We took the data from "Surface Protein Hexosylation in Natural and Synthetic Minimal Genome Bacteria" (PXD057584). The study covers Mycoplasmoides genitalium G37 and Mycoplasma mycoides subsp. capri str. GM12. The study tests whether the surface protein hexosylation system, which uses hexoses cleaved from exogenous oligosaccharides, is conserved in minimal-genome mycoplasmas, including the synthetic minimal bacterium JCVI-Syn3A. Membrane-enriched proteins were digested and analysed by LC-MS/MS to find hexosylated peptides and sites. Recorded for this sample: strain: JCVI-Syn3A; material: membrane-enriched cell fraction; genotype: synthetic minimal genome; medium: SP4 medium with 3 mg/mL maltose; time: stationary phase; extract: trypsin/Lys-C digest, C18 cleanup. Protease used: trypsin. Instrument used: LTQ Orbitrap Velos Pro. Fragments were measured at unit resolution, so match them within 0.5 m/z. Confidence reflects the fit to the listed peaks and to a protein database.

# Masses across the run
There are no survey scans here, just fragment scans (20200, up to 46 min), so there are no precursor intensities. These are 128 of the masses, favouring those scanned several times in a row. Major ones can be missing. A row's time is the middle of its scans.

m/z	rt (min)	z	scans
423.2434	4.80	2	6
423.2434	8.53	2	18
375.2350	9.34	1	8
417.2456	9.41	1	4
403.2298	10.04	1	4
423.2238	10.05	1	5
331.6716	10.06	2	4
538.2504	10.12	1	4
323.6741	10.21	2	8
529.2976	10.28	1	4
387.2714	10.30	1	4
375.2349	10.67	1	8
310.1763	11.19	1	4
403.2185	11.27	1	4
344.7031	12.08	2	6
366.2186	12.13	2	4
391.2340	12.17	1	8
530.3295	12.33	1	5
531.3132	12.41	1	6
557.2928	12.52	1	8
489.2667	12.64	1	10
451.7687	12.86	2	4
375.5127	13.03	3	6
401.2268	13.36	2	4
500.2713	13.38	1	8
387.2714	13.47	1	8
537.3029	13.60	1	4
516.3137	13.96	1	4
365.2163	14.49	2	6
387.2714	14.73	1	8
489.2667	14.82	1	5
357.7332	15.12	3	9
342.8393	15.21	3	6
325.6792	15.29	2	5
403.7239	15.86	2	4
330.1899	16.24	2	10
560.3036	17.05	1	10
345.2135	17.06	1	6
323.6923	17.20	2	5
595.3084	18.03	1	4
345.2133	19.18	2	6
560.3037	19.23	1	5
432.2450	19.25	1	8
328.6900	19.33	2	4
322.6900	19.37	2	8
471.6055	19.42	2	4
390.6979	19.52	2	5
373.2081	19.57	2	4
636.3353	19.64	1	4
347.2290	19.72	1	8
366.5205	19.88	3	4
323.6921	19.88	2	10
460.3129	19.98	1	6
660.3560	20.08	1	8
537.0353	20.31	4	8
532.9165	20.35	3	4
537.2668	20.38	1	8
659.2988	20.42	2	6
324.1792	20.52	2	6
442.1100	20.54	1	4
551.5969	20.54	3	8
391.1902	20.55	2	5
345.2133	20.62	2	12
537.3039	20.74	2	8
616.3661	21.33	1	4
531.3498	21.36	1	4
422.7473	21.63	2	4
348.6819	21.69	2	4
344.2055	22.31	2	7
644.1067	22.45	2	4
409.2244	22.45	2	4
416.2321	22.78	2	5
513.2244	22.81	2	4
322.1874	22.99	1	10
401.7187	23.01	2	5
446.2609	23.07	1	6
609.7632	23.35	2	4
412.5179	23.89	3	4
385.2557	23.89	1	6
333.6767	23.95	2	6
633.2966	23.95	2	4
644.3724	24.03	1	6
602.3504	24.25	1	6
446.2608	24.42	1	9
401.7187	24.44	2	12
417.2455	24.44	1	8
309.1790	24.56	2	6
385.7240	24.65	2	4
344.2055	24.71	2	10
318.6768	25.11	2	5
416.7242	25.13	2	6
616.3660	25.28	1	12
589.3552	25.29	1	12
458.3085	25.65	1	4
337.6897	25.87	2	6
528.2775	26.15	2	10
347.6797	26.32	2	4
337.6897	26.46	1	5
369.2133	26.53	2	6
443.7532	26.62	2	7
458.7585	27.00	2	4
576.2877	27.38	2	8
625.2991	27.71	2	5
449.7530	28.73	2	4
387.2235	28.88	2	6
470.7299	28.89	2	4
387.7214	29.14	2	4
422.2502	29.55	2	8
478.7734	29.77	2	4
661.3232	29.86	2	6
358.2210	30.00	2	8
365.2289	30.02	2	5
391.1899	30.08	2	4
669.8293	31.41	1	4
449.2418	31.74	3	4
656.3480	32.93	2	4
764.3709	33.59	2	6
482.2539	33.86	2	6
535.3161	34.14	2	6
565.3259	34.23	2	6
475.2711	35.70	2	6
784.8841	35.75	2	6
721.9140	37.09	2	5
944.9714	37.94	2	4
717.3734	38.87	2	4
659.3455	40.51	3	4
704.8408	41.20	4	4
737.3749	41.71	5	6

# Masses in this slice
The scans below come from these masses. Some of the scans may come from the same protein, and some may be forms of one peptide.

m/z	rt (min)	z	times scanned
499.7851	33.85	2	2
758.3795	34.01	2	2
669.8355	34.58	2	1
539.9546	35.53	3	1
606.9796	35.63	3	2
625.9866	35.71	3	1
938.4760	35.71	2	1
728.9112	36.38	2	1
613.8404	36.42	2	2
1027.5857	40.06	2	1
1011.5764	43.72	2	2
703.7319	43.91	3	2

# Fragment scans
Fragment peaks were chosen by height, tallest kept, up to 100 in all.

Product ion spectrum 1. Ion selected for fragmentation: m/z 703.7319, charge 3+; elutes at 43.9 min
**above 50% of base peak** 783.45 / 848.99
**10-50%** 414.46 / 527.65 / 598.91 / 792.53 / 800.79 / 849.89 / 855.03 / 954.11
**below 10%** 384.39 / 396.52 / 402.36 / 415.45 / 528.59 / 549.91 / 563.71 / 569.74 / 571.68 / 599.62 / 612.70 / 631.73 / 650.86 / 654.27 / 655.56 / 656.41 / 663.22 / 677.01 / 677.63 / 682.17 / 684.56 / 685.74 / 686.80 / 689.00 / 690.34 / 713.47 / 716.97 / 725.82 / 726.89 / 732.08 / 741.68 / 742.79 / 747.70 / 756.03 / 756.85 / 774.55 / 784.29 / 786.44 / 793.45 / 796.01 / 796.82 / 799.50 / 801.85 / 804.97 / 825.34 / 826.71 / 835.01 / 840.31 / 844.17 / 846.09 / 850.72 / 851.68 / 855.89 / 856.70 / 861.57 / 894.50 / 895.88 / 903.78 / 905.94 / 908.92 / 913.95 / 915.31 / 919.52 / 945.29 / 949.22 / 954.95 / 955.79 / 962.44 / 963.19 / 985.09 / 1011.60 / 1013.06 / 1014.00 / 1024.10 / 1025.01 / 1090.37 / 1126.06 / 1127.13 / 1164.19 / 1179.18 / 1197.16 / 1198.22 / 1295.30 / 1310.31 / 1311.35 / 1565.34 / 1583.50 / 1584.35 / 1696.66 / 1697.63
Peak labels: 396.52 -> y4-H2O | 402.36 -> b4 | 414.46 -> y4 | 415.45 -> y4 isotope | 527.65 -> y5 | 528.59 -> y5 isotope | 563.71 -> b11++ | 612.70 -> b6 | 655.56 -> b13++ | 685.74 -> y7 | 686.80 -> y7 isotope | 741.68 -> b7 | 747.70 -> b15-H2O++ | 756.85 -> b15++ | 800.79 -> y8 | 801.85 -> y8 isotope | 913.95 -> y9 | 962.44 -> y19++ | 1126.06 -> b11 | 1127.13 -> b11 isotope
Shortlist:
  SVSQPLETGILAIDSAIPIGK (99%)

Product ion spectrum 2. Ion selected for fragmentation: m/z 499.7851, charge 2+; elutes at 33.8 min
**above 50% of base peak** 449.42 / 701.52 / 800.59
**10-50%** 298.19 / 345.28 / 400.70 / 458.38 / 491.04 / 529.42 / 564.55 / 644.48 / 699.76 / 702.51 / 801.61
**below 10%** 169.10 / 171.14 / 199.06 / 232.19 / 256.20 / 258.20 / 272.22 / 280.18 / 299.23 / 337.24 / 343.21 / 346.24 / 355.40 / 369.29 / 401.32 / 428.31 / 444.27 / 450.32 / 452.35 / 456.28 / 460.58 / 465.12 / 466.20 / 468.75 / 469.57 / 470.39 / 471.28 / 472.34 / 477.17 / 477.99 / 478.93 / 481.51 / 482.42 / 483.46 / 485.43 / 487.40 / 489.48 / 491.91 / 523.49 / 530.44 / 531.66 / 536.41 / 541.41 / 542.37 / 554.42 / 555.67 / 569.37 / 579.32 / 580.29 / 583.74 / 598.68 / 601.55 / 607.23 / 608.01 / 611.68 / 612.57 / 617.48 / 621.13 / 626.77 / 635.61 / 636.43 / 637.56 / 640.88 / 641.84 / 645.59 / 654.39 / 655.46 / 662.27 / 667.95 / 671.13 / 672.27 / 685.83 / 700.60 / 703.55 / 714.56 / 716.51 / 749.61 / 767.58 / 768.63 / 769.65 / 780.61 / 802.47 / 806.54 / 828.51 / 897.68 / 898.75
Peak labels: 171.14 -> a2 | 232.19 -> y2 | 280.18 -> b3-H2O | 298.19 -> b3 | 345.28 -> y3 | 355.40 -> b4 | 400.70 -> y8++ | 449.42 -> y9++ | 458.38 -> y4 | 470.39 -> b5 | 491.04 -> prec-H2O++ | 529.42 -> y5 | 530.44 -> y5 isotope | 541.41 -> b6 | 636.43 -> b7-H2O | 637.56 -> b7-H2O isotope | 644.48 -> y6 | 645.59 -> y6 isotope | 654.39 -> b7 | 655.46 -> b7 isotope | 701.52 -> y7 | 702.51 -> y7 isotope | 767.58 -> b8 | 768.63 -> b8 isotope | 800.59 -> y8 | 801.61 -> y8 isotope | 897.68 -> y9
Shortlist:
  TPVGDALLGR (99%)

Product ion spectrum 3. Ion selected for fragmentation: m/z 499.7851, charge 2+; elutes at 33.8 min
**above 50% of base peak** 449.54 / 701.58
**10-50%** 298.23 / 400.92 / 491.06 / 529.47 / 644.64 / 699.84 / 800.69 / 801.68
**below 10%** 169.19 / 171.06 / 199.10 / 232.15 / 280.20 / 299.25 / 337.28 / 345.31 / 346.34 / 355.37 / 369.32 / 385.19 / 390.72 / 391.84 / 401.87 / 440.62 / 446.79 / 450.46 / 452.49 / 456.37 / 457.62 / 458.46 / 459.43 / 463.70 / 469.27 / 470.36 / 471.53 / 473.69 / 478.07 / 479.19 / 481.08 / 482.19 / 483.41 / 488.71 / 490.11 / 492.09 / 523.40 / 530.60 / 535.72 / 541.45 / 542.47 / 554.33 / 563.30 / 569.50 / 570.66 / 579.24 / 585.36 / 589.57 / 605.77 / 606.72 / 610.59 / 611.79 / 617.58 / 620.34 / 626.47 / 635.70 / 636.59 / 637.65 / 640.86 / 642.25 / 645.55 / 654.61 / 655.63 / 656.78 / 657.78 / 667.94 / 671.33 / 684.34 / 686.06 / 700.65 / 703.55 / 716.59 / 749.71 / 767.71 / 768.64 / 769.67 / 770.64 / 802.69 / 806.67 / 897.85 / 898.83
The same precursor as scan 2 and at about the same time. Recurring here: scan 2's y3, y4, y5, y6, y7, y8, y8++ and y9++.
Peak labels: 199.10 -> b2 | 232.15 -> y2 | 298.23 -> b3 | 345.31 -> y3 | 355.37 -> b4 | 400.92 -> y8++ | 449.54 -> y9++ | 458.46 -> y4 | 459.43 -> y4 isotope | 470.36 -> b5 | 471.53 -> b5 isotope | 491.06 -> prec-H2O++ | 523.40 -> b6-H2O | 529.47 -> y5 | 530.60 -> y5 isotope | 541.45 -> b6 | 644.64 -> y6 | 645.55 -> y6 isotope | 654.61 -> b7 | 655.63 -> b7 isotope | 701.58 -> y7 | 767.71 -> b8 | 768.64 -> b8 isotope | 800.69 -> y8 | 801.68 -> y8 isotope
Shortlist:
  TPVGDALLGR (99%)

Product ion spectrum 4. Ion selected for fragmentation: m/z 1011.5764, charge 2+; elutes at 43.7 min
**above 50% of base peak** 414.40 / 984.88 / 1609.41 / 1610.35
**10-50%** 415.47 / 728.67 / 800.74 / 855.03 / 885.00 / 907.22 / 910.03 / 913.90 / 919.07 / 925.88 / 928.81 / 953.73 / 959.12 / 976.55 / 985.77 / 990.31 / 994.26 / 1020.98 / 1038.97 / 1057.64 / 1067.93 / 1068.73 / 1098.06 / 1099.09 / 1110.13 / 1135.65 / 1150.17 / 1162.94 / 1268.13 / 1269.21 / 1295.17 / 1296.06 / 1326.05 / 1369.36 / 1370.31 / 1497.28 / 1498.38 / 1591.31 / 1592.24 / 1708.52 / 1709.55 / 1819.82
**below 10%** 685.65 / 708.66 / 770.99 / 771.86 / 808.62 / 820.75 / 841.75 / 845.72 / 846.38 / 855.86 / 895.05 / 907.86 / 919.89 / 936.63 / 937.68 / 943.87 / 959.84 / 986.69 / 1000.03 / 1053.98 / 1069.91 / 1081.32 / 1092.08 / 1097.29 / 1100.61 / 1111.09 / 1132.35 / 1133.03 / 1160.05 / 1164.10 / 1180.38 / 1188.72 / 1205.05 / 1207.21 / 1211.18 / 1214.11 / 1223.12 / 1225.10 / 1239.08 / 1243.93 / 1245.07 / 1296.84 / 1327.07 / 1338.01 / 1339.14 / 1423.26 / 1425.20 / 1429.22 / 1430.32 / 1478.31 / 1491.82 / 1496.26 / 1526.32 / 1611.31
Against scan 1, the neutral mass is about 87.04 Da lighter. The peaks in common include that scan's y4, y7, y8 and y9. Moved by the same mass: that scan's b11 to 1038.97 (b10 here).
Peak labels: 414.40 -> y4 | 415.47 -> y4 isotope | 685.65 -> y7 | 800.74 -> y8 | 907.86 -> b9-H2O | 913.90 -> y9 | 925.88 -> b9 | 984.88 -> y10 | 985.77 -> y10 isotope | 1020.98 -> b10-H2O | 1038.97 -> b10 | 1092.08 -> b11-H2O | 1098.06 -> y11 | 1099.09 -> y11 isotope | 1205.05 -> b12-H2O | 1211.18 -> y12 | 1223.12 -> b12 | 1268.13 -> y13 | 1269.21 -> y13 isotope | 1338.01 -> b13 | 1425.20 -> b14 | 1496.26 -> b15 | 1591.31 -> b16-H2O | 1592.24 -> b16-H2O isotope
Shortlist:
  VSQPLETGILAIDSAIPIGK (99%)

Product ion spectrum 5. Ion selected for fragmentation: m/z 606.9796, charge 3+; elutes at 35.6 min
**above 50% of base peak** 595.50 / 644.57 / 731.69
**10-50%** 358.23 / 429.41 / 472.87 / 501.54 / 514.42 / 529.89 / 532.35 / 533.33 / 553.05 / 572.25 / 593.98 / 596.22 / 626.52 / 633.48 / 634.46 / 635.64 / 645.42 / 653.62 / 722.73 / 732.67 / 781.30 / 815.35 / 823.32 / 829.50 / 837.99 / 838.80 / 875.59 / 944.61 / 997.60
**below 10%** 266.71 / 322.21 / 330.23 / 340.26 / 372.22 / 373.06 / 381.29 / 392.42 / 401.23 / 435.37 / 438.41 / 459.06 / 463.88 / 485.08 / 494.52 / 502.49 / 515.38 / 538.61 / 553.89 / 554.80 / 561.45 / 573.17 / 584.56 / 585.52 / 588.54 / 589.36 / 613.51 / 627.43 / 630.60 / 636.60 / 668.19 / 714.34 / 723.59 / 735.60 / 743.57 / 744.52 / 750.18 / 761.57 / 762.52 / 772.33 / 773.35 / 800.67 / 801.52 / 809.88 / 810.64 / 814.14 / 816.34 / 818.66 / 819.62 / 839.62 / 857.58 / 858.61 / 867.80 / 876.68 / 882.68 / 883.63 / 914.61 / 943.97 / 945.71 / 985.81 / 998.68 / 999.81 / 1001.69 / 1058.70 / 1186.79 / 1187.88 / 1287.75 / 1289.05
Peak labels: 322.21 -> y2 | 340.26 -> b5-H2O | 358.23 -> b5 | 435.37 -> y3 | 472.87 -> b10++ | 501.54 -> b11++ | 514.42 -> b6 | 529.89 -> b12++ | 532.35 -> y4 | 533.33 -> y4 isotope | 593.98 -> b13++ | 633.48 -> y5 | 634.46 -> y5 isotope | 635.64 -> b14-H2O++ | 644.57 -> b14++ | 653.62 -> y12++ | 731.69 -> y13++ | 761.57 -> y6 | 762.52 -> y6 isotope | 781.30 -> y14++ | 800.67 -> y15-H2O++ or y7-H2O | 809.88 -> y15++ | 815.35 -> b9 | 816.34 -> b9 isotope | 818.66 -> y7 | 823.32 -> b17++ | 837.99 -> y16++ | 857.58 -> y8-H2O or y17-H2O++ | 875.59 -> y8 | 876.68 -> y8 isotope | 944.61 -> b10 | 945.71 -> b10 isotope | 1001.69 -> b11 | 1058.70 -> b12 | 1186.79 -> b13 | 1287.75 -> b14
Shortlist:
  SGGGVRPGFEGGQTPLFR (99%)

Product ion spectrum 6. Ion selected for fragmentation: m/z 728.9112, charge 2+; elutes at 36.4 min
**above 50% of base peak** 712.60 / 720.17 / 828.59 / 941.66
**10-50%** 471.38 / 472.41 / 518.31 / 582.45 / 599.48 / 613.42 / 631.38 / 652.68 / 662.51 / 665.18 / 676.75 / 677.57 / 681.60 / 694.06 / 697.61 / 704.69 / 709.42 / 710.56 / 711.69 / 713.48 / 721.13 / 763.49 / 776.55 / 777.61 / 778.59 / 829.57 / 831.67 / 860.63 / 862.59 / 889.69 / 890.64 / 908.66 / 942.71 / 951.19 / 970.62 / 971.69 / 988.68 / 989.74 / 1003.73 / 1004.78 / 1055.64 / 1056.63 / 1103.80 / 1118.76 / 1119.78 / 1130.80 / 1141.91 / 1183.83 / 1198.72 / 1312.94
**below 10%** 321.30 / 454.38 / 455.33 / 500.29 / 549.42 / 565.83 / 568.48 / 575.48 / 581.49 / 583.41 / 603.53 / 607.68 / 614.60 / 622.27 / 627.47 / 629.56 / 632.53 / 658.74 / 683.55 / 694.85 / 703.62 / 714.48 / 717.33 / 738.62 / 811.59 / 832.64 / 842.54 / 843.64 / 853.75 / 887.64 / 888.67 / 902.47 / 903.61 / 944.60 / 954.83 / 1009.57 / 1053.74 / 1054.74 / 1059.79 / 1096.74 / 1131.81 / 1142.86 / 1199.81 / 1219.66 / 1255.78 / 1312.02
Peak labels: 321.30 -> b3-H2O | 454.38 -> b4 | 568.48 -> b5 | 622.27 -> y5 | 720.17 -> prec-H2O++ | 776.55 -> y7 | 889.69 -> y8 | 1003.73 -> y9 | 1004.78 -> y9 isotope | 1118.76 -> y10 | 1119.78 -> y10 isotope
Shortlist:
  KPIDNLGPINFTK (70%)
  other (30%)

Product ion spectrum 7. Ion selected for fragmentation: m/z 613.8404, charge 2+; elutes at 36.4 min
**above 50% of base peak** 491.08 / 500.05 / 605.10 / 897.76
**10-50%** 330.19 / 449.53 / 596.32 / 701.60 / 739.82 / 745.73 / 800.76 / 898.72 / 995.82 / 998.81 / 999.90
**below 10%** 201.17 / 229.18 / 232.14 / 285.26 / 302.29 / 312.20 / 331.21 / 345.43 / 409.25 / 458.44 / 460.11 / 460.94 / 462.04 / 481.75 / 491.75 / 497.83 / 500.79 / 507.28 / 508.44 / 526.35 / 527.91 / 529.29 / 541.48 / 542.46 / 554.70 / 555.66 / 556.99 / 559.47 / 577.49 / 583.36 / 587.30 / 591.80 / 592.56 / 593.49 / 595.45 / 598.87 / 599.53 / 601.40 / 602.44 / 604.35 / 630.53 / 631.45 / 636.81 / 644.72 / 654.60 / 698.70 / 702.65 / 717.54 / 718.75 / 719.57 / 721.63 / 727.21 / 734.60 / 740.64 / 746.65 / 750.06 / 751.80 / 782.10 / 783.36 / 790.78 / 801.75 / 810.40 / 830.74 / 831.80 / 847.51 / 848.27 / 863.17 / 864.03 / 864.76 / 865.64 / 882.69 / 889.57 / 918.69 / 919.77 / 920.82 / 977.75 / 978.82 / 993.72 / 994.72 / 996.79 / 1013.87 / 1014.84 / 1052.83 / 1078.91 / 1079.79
Relative to scan 2, the neutral mass is about 228.11 Da heavier. Recurring here: that scan's y3, y6, y7, y8, y9 and y9++. Shifted by that mass: scan 2's b3 to 526.35 (b5 here), b7 to 882.69 (b9 here), b8 to 995.82 (b10 here).
Peak labels: 229.18 -> b2 | 330.19 -> b3 | 345.43 -> y3 | 449.53 -> y9++ | 491.08 -> y10-H2O++ | 500.05 -> y10++ | 508.44 -> b5-H2O | 526.35 -> b5 | 605.10 -> prec-H2O++ | 644.72 -> y6 | 701.60 -> y7 | 702.65 -> y7 isotope | 800.76 -> y8 | 801.75 -> y8 isotope | 882.69 -> b9 | 897.76 -> y9 | 898.72 -> y9 isotope | 977.75 -> b10-H2O | 995.82 -> b10 | 996.79 -> b10 isotope | 998.81 -> y10 | 999.90 -> y10 isotope | 1052.83 -> b11
Shortlist:
  VETPVGDALLGR (99%)

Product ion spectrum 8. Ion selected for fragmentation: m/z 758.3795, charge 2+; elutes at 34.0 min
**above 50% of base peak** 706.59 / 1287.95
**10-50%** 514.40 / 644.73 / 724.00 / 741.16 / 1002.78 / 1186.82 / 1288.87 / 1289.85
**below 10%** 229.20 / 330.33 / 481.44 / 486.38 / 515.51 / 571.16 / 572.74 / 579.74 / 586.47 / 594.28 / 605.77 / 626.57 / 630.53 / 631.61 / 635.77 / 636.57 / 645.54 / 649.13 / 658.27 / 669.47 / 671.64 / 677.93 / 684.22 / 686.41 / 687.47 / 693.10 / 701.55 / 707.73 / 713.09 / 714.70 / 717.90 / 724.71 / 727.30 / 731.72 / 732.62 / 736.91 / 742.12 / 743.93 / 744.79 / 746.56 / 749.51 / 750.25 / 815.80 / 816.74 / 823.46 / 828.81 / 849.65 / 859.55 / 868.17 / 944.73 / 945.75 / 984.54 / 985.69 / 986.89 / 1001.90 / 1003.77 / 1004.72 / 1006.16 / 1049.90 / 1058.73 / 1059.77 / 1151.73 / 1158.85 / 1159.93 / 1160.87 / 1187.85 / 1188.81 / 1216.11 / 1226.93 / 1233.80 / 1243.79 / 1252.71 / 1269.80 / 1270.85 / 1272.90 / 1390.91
Relative to scan 5, the neutral mass is about 303.17 Da lighter. Recurring here: that scan's b6, b9, b10, b11, b13, b14 and b14++. Shifted by that mass, divided by the ion's charge: scan 5's y7 to 515.51 (y5 here), y15++ to 658.27 (y13++ here).
Peak labels: 514.40 -> b6 | 515.51 -> y5 | 644.73 -> b14++ | 649.13 -> y13-H2O++ | 658.27 -> y13++ | 693.10 -> b15++ | 701.55 -> y7 | 749.51 -> prec-H2O++ | 815.80 -> b9 | 816.74 -> b9 isotope | 944.73 -> b10 | 985.69 -> y10-NH3 | 1001.90 -> b11 | 1002.78 -> y10 | 1003.77 -> y10 isotope | 1158.85 -> y11 | 1159.93 -> y11 isotope | 1186.82 -> b13 | 1187.85 -> b13 isotope | 1269.80 -> b14-H2O | 1270.85 -> b14-NH3 | 1287.95 -> b14 | 1288.87 -> b14 isotope
Shortlist:
  SGGGVRPGFEGGQTPL (99%)

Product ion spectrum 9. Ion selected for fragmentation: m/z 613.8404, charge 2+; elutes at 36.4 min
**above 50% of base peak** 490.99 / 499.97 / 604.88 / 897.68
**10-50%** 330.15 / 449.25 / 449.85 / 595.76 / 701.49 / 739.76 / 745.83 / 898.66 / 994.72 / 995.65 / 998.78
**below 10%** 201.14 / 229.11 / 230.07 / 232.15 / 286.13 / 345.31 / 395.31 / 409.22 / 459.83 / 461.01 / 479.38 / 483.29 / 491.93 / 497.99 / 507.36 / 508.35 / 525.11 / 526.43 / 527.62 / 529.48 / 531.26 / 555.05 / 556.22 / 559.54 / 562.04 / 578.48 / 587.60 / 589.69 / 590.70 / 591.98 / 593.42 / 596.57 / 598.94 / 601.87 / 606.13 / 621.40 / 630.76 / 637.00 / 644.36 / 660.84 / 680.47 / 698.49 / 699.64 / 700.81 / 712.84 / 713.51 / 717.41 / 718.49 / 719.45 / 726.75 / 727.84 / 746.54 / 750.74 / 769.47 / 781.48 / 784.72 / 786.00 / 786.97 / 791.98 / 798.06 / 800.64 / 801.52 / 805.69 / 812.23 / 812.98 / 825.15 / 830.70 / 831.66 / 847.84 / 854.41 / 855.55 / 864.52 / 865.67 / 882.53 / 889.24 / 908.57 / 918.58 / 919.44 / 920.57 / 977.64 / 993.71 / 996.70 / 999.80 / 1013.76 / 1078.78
Same precursor as scan 7 and at about the same time. Shared peaks include that scan's b10, y3, y7, y8, y9, y9++, y10 and y10++.
Peak labels: 201.14 -> a2 | 229.11 -> b2 | 232.15 -> y2 | 330.15 -> b3 | 345.31 -> y3 | 409.22 -> b4-H2O | 449.25 -> y9++ | 490.99 -> y10-H2O++ | 499.97 -> y10++ | 508.35 -> b5-H2O | 526.43 -> b5 | 529.48 -> y5 | 604.88 -> prec-H2O++ | 680.47 -> b7-H2O | 698.49 -> b7 | 701.49 -> y7 | 800.64 -> y8 | 801.52 -> y8 isotope | 864.52 -> b9-H2O | 882.53 -> b9 | 897.68 -> y9 | 898.66 -> y9 isotope | 977.64 -> b10-H2O | 995.65 -> b10 | 996.70 -> b10 isotope | 998.78 -> y10 | 999.80 -> y10 isotope
Shortlist:
  VETPVGDALLGR (99%)

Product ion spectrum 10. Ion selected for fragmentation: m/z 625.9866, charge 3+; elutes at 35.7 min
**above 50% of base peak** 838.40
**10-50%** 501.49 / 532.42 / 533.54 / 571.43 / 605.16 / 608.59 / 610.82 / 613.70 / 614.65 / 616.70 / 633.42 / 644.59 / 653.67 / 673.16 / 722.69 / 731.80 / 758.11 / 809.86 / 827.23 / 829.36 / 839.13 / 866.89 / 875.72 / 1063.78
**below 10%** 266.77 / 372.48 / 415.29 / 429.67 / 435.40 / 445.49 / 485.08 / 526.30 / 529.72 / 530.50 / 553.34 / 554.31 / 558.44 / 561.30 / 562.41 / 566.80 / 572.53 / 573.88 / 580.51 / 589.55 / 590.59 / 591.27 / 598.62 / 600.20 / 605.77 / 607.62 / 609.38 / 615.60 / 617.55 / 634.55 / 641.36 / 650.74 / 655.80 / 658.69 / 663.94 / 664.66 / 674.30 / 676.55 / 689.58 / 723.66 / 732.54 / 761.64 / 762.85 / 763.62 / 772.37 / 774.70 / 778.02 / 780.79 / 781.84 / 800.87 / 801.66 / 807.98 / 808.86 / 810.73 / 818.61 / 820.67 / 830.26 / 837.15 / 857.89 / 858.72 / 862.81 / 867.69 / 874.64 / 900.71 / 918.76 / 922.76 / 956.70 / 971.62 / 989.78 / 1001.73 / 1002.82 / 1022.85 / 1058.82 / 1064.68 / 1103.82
Compared with scan 5, this peptide measures about 57.02 Da heavier. Shared peaks include that scan's y5, y6, y7, y8, y12++, y13++, y15++ and y16++. Shifted by that mass, divided by the ion's charge: that scan's b5 to 415.29, b6 to 571.43, b10++ to 501.49, b12++ to 558.44, b14++ to 673.16.
Peak labels: 415.29 -> b5 | 435.40 -> y3 | 501.49 -> b10++ | 532.42 -> y4 | 533.54 -> y4 isotope | 558.44 -> b12++ | 571.43 -> b6 | 572.53 -> b6 isotope | 605.16 -> y11++ | 633.42 -> y5 | 634.55 -> y5 isotope | 644.59 -> y12-H2O++ | 653.67 -> y12++ | 673.16 -> b14++ | 722.69 -> y13-H2O++ | 731.80 -> y13++ | 761.64 -> y6 | 809.86 -> y15++ | 818.61 -> y7 | 838.40 -> y16++ | 866.89 -> y17++ | 875.72 -> y8
Shortlist:
  (cam)-SGGGVRPGFEGGQTPLFR (85%)
  other (15%)

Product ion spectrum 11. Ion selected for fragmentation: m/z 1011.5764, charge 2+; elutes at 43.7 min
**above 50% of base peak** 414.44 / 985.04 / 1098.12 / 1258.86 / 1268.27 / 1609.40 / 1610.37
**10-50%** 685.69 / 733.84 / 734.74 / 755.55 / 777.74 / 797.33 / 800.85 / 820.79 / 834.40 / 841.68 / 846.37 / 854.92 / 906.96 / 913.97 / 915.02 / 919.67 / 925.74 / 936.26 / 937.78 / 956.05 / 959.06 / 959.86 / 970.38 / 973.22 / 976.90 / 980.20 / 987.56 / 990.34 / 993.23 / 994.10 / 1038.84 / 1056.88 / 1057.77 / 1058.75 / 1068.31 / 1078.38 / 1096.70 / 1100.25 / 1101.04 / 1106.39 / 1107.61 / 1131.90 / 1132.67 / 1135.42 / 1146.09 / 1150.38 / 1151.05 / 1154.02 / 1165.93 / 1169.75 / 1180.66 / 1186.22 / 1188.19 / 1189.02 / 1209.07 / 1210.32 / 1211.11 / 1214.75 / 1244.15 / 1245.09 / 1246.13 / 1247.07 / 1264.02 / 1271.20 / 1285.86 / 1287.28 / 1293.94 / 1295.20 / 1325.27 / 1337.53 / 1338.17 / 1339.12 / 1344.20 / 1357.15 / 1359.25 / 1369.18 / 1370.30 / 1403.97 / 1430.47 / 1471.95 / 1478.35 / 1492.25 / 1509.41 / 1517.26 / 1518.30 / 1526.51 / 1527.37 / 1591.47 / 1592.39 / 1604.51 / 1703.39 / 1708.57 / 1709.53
Same precursor as scan 4 and at about the same time. Shared peaks include scan 4's b13, y4, y7, y8, y9, y10, y11 and y12.
Peak labels: 414.44 -> y4 | 685.69 -> y7 | 800.85 -> y8 | 854.92 -> y17++ | 913.97 -> y9 | 915.02 -> y9 isotope | 925.74 -> b9 | 985.04 -> y10 | 1038.84 -> b10 | 1098.12 -> y11 | 1211.11 -> y12 | 1338.17 -> b13 | 1339.12 -> b13 isotope | 1369.18 -> y14 | 1370.30 -> y14 isotope
Shortlist:
  VSQPLETGILAIDSAIPIGK (99%)

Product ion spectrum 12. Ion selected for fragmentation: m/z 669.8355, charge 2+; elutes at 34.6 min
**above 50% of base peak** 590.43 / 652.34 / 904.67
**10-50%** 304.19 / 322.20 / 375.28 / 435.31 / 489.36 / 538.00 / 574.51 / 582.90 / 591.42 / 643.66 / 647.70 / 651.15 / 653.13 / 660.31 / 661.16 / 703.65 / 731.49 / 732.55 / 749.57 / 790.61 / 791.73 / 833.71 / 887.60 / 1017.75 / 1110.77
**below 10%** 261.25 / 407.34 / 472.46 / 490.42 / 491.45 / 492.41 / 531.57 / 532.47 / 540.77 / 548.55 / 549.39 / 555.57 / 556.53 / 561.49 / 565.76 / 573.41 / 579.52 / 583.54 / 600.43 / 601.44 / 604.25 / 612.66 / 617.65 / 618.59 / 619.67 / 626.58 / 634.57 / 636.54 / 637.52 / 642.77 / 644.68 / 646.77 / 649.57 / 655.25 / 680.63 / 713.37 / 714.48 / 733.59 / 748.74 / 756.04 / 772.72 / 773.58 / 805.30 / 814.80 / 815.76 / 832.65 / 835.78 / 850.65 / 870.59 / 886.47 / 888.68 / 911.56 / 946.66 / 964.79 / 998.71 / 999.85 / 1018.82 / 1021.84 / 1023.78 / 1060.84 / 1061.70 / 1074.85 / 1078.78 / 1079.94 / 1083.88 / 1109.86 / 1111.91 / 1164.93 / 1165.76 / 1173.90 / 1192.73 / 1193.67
Peak labels: 261.25 -> y2 | 304.19 -> b3-H2O | 322.20 -> b3 | 375.28 -> y3 | 407.34 -> a4 | 435.31 -> b4 | 472.46 -> y4-NH3 | 489.36 -> y4 | 490.42 -> y4 isotope | 531.57 -> b5-H2O | 549.39 -> b5 | 573.41 -> y5-NH3 | 582.90 -> y10++ | 590.43 -> y5 | 591.42 -> y5 isotope | 636.54 -> b6 | 637.52 -> b6 isotope | 661.16 -> prec-H2O++ | 703.65 -> y6 | 731.49 -> b7-H2O | 749.57 -> b7 | 773.58 -> y7-NH3 | 790.61 -> y7 | 791.73 -> y7 isotope | 832.65 -> b8-H2O | 833.71 -> b8-NH3 | 850.65 -> b8 | 887.60 -> y8-NH3 | 888.68 -> y8-NH3 isotope | 904.67 -> y8 | 946.66 -> b9-H2O | 964.79 -> b9 | 1017.75 -> y9 | 1018.82 -> y9 isotope | 1061.70 -> b10-NH3 | 1078.78 -> b10 | 1079.94 -> b10 isotope | 1192.73 -> b11
Shortlist:
  SSFINSLTNNNK (99%)

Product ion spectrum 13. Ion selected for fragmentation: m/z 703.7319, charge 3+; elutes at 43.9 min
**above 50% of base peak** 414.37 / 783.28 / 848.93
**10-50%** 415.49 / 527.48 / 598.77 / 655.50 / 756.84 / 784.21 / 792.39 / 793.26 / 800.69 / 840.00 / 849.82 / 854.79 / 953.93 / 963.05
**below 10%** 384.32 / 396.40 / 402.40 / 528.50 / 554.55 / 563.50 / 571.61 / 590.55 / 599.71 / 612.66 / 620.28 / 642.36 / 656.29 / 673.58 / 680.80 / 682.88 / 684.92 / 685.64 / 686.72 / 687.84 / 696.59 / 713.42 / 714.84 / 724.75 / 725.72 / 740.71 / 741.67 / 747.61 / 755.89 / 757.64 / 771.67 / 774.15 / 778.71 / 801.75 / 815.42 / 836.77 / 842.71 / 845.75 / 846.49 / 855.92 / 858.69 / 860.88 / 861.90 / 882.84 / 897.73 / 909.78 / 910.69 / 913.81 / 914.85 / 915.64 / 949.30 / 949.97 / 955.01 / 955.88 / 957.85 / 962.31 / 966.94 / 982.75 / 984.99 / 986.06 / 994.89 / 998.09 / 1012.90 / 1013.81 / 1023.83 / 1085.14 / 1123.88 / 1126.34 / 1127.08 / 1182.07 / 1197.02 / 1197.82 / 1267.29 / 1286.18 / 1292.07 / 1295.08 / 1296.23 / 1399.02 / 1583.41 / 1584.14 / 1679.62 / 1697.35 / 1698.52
The same precursor as scan 1 and at about the same time. Recurring here: scan 1's b13++, b15++, y4, y5, y7, y8, y9 and y19++.
Peak labels: 402.40 -> b4 | 414.37 -> y4 | 415.49 -> y4 isotope | 527.48 -> y5 | 528.50 -> y5 isotope | 598.77 -> y6 | 599.71 -> y6 isotope | 612.66 -> b6 | 655.50 -> b13++ | 685.64 -> y7 | 686.72 -> y7 isotope | 741.67 -> b7 | 756.84 -> b15++ | 783.28 -> b16-H2O++ | 792.39 -> b16++ | 800.69 -> y8 | 801.75 -> y8 isotope | 842.71 -> b8 | 848.93 -> b17++ | 854.79 -> y17++ | 913.81 -> y9 | 914.85 -> y9 isotope | 953.93 -> b19++ | 962.31 -> y19++ | 1012.90 -> b10 | 1013.81 -> b10 isotope | 1197.02 -> b12 | 1197.82 -> b12 isotope
Shortlist:
  SVSQPLETGILAIDSAIPIGK (99%)

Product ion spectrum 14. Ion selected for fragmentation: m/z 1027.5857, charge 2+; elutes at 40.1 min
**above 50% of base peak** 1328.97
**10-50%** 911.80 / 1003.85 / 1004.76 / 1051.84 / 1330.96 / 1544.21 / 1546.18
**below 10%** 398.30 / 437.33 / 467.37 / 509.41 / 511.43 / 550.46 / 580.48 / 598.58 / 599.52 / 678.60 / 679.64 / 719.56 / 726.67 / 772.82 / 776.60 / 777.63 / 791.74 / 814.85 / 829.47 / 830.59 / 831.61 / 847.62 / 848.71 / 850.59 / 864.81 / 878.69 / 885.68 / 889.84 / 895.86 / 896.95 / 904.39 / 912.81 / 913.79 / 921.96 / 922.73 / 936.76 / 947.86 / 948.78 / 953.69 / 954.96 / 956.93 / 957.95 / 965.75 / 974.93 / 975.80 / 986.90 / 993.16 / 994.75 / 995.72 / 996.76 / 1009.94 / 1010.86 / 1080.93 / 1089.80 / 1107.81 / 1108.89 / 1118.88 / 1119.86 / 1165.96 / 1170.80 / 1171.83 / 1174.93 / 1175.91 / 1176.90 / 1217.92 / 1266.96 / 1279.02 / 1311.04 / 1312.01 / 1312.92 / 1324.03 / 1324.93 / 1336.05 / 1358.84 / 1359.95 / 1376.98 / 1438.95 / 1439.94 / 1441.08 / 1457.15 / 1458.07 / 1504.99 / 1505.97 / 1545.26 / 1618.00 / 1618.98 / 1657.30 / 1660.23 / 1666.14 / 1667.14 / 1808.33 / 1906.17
Peak labels: 598.58 -> b6 | 726.67 -> b7 | 776.60 -> y7 | 777.63 -> y7 isotope | 889.84 -> y8 | 936.76 -> b9 | 1003.85 -> y9 | 1004.76 -> y9 isotope | 1051.84 -> b10 | 1118.88 -> y10 | 1119.86 -> y10 isotope | 1165.96 -> b11 | 1279.02 -> b12 | 1311.04 -> y12-H2O | 1312.01 -> y12-NH3 | 1312.92 -> y12-NH3 isotope | 1328.97 -> y12 | 1336.05 -> b13 | 1457.15 -> y13 | 1458.07 -> y13 isotope | 1544.21 -> y14 | 1545.26 -> y14 isotope | 1546.18 -> b15 | 1657.30 -> y15 | 1660.23 -> b16
Shortlist:
  VINALSKPIDNLGPINFTK (99%)

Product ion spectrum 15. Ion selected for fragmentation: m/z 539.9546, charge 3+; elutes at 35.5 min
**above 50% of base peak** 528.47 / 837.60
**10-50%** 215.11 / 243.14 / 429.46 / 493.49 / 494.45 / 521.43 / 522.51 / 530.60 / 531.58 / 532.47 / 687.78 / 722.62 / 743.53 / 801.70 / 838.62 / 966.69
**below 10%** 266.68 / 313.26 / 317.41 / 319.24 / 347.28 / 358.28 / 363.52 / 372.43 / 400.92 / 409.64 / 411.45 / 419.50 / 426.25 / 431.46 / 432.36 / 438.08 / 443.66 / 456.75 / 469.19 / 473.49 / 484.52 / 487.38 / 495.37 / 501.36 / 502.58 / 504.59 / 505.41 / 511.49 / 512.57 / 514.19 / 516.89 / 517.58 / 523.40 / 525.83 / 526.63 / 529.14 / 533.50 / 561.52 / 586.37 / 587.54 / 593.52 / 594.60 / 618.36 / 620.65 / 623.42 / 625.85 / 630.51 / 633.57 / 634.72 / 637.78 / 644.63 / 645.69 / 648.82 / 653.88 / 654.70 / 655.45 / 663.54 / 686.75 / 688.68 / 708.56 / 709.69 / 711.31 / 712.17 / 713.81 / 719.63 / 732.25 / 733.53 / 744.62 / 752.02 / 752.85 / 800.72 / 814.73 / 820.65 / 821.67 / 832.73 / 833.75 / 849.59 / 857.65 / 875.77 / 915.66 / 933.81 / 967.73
Compared with scan 5, this peptide measures about 201.08 Da lighter. Recurring here: scan 5's y4 and y5. Shifted by that mass, divided by the ion's charge: that scan's b6 to 313.26 (b3 here), b10 to 743.53 (b7 here), b13++ to 493.49 (b10++ here).
Peak labels: 313.26 -> b3 | 400.92 -> b8++ or y7-H2O++ | 429.46 -> b9++ or y8-H2O++ | 493.49 -> b10++ | 521.43 -> y14+++ | 532.47 -> y4 | 533.50 -> y4 isotope | 633.57 -> y5 | 644.63 -> y12-H2O++ | 722.62 -> b14++ or y13-H2O++ | 743.53 -> b7 | 744.62 -> b7 isotope
Shortlist:
  GVRPGFEGGQTPLFR (98%)

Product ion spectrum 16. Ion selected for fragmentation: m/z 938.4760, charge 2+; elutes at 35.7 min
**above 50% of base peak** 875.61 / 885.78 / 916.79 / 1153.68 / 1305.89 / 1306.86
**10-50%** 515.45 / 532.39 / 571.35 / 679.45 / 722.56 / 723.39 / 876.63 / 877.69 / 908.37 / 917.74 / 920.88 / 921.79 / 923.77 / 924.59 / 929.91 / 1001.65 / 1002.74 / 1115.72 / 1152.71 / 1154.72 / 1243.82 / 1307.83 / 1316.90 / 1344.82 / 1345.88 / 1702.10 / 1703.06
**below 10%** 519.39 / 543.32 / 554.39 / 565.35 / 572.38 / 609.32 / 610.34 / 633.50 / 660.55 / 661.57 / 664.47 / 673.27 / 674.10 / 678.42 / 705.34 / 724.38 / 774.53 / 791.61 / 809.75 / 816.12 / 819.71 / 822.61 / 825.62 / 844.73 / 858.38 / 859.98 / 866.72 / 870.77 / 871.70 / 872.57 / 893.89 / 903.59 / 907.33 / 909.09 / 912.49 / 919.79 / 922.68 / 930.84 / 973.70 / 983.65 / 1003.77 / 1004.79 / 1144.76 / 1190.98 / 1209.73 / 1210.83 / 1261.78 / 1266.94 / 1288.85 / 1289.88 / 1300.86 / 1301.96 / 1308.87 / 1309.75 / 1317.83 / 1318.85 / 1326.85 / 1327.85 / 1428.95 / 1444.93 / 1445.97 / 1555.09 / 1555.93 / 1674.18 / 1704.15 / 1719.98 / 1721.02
Peak labels: 515.45 -> y4-NH3 | 532.39 -> y4 | 543.32 -> a6 | 554.39 -> b6-NH3 | 571.35 -> b6 | 572.38 -> b6 isotope | 633.50 -> y5 | 809.75 -> y15++ | 866.72 -> y17++ | 872.57 -> b9 | 875.61 -> y8 | 876.63 -> y8 isotope | 929.91 -> prec-H2O++ | 973.70 -> a10 | 983.65 -> b10-H2O | 1001.65 -> b10 | 1002.74 -> b10 isotope | 1004.79 -> y9 | 1115.72 -> b12 | 1243.82 -> b13 | 1288.85 -> y12-NH3 | 1289.88 -> y12-NH3 isotope | 1305.89 -> y12 | 1306.86 -> y12 isotope | 1326.85 -> b14-H2O | 1344.82 -> b14 | 1345.88 -> b14 isotope | 1444.93 -> y13-NH3 | 1445.97 -> y13-NH3 isotope | 1555.09 -> b16 | 1555.93 -> b16 isotope | 1702.10 -> b17
Shortlist:
  (cam)-SGGGVRPGFEGGQTPLFR (45%)
  other (55%)

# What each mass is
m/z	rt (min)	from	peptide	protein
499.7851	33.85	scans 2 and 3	TPVGDALLGR	atpA
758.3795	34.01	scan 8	SGGGVRPGFEGGQTPL	rplO
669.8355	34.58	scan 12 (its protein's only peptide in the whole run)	SSFINSLTNNNK	engB (rests on one peptide)
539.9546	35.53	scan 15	GVRPGFEGGQTPLFR	rplO
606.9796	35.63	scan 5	SGGGVRPGFEGGQTPLFR	rplO
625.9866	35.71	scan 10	(cam)-SGGGVRPGFEGGQTPLFR	rplO
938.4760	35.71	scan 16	(cam)-SGGGVRPGFEGGQTPLFR (only a guess)	rplO, if the peptide is right
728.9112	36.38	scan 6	KPIDNLGPINFTK (uncertain)	atpA, if the peptide is right
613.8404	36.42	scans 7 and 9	VETPVGDALLGR	atpA
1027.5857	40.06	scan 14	VINALSKPIDNLGPINFTK	atpA
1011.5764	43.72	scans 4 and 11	VSQPLETGILAIDSAIPIGK	atpA
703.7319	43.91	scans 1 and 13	SVSQPLETGILAIDSAIPIGK	atpA

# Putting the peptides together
- Scans 1, 2, 3, 4, 7, 9, 11, 13 and 14: 5 peptides of ATP synthase subunit alpha (atpA, Q6MS92, Mycoplasma mycoides). These scans cover residues 95-125 and 141-161 of its 525 residues. Scan 6 may belong here too.
- Scans 5, 8, 10 and 15: 3 peptides of Large ribosomal subunit protein uL15 (rplO, Q6MSP3, Mycoplasma mycoides). These scans cover residues 42-59 of its 145 residues. Scan 16 may belong here too.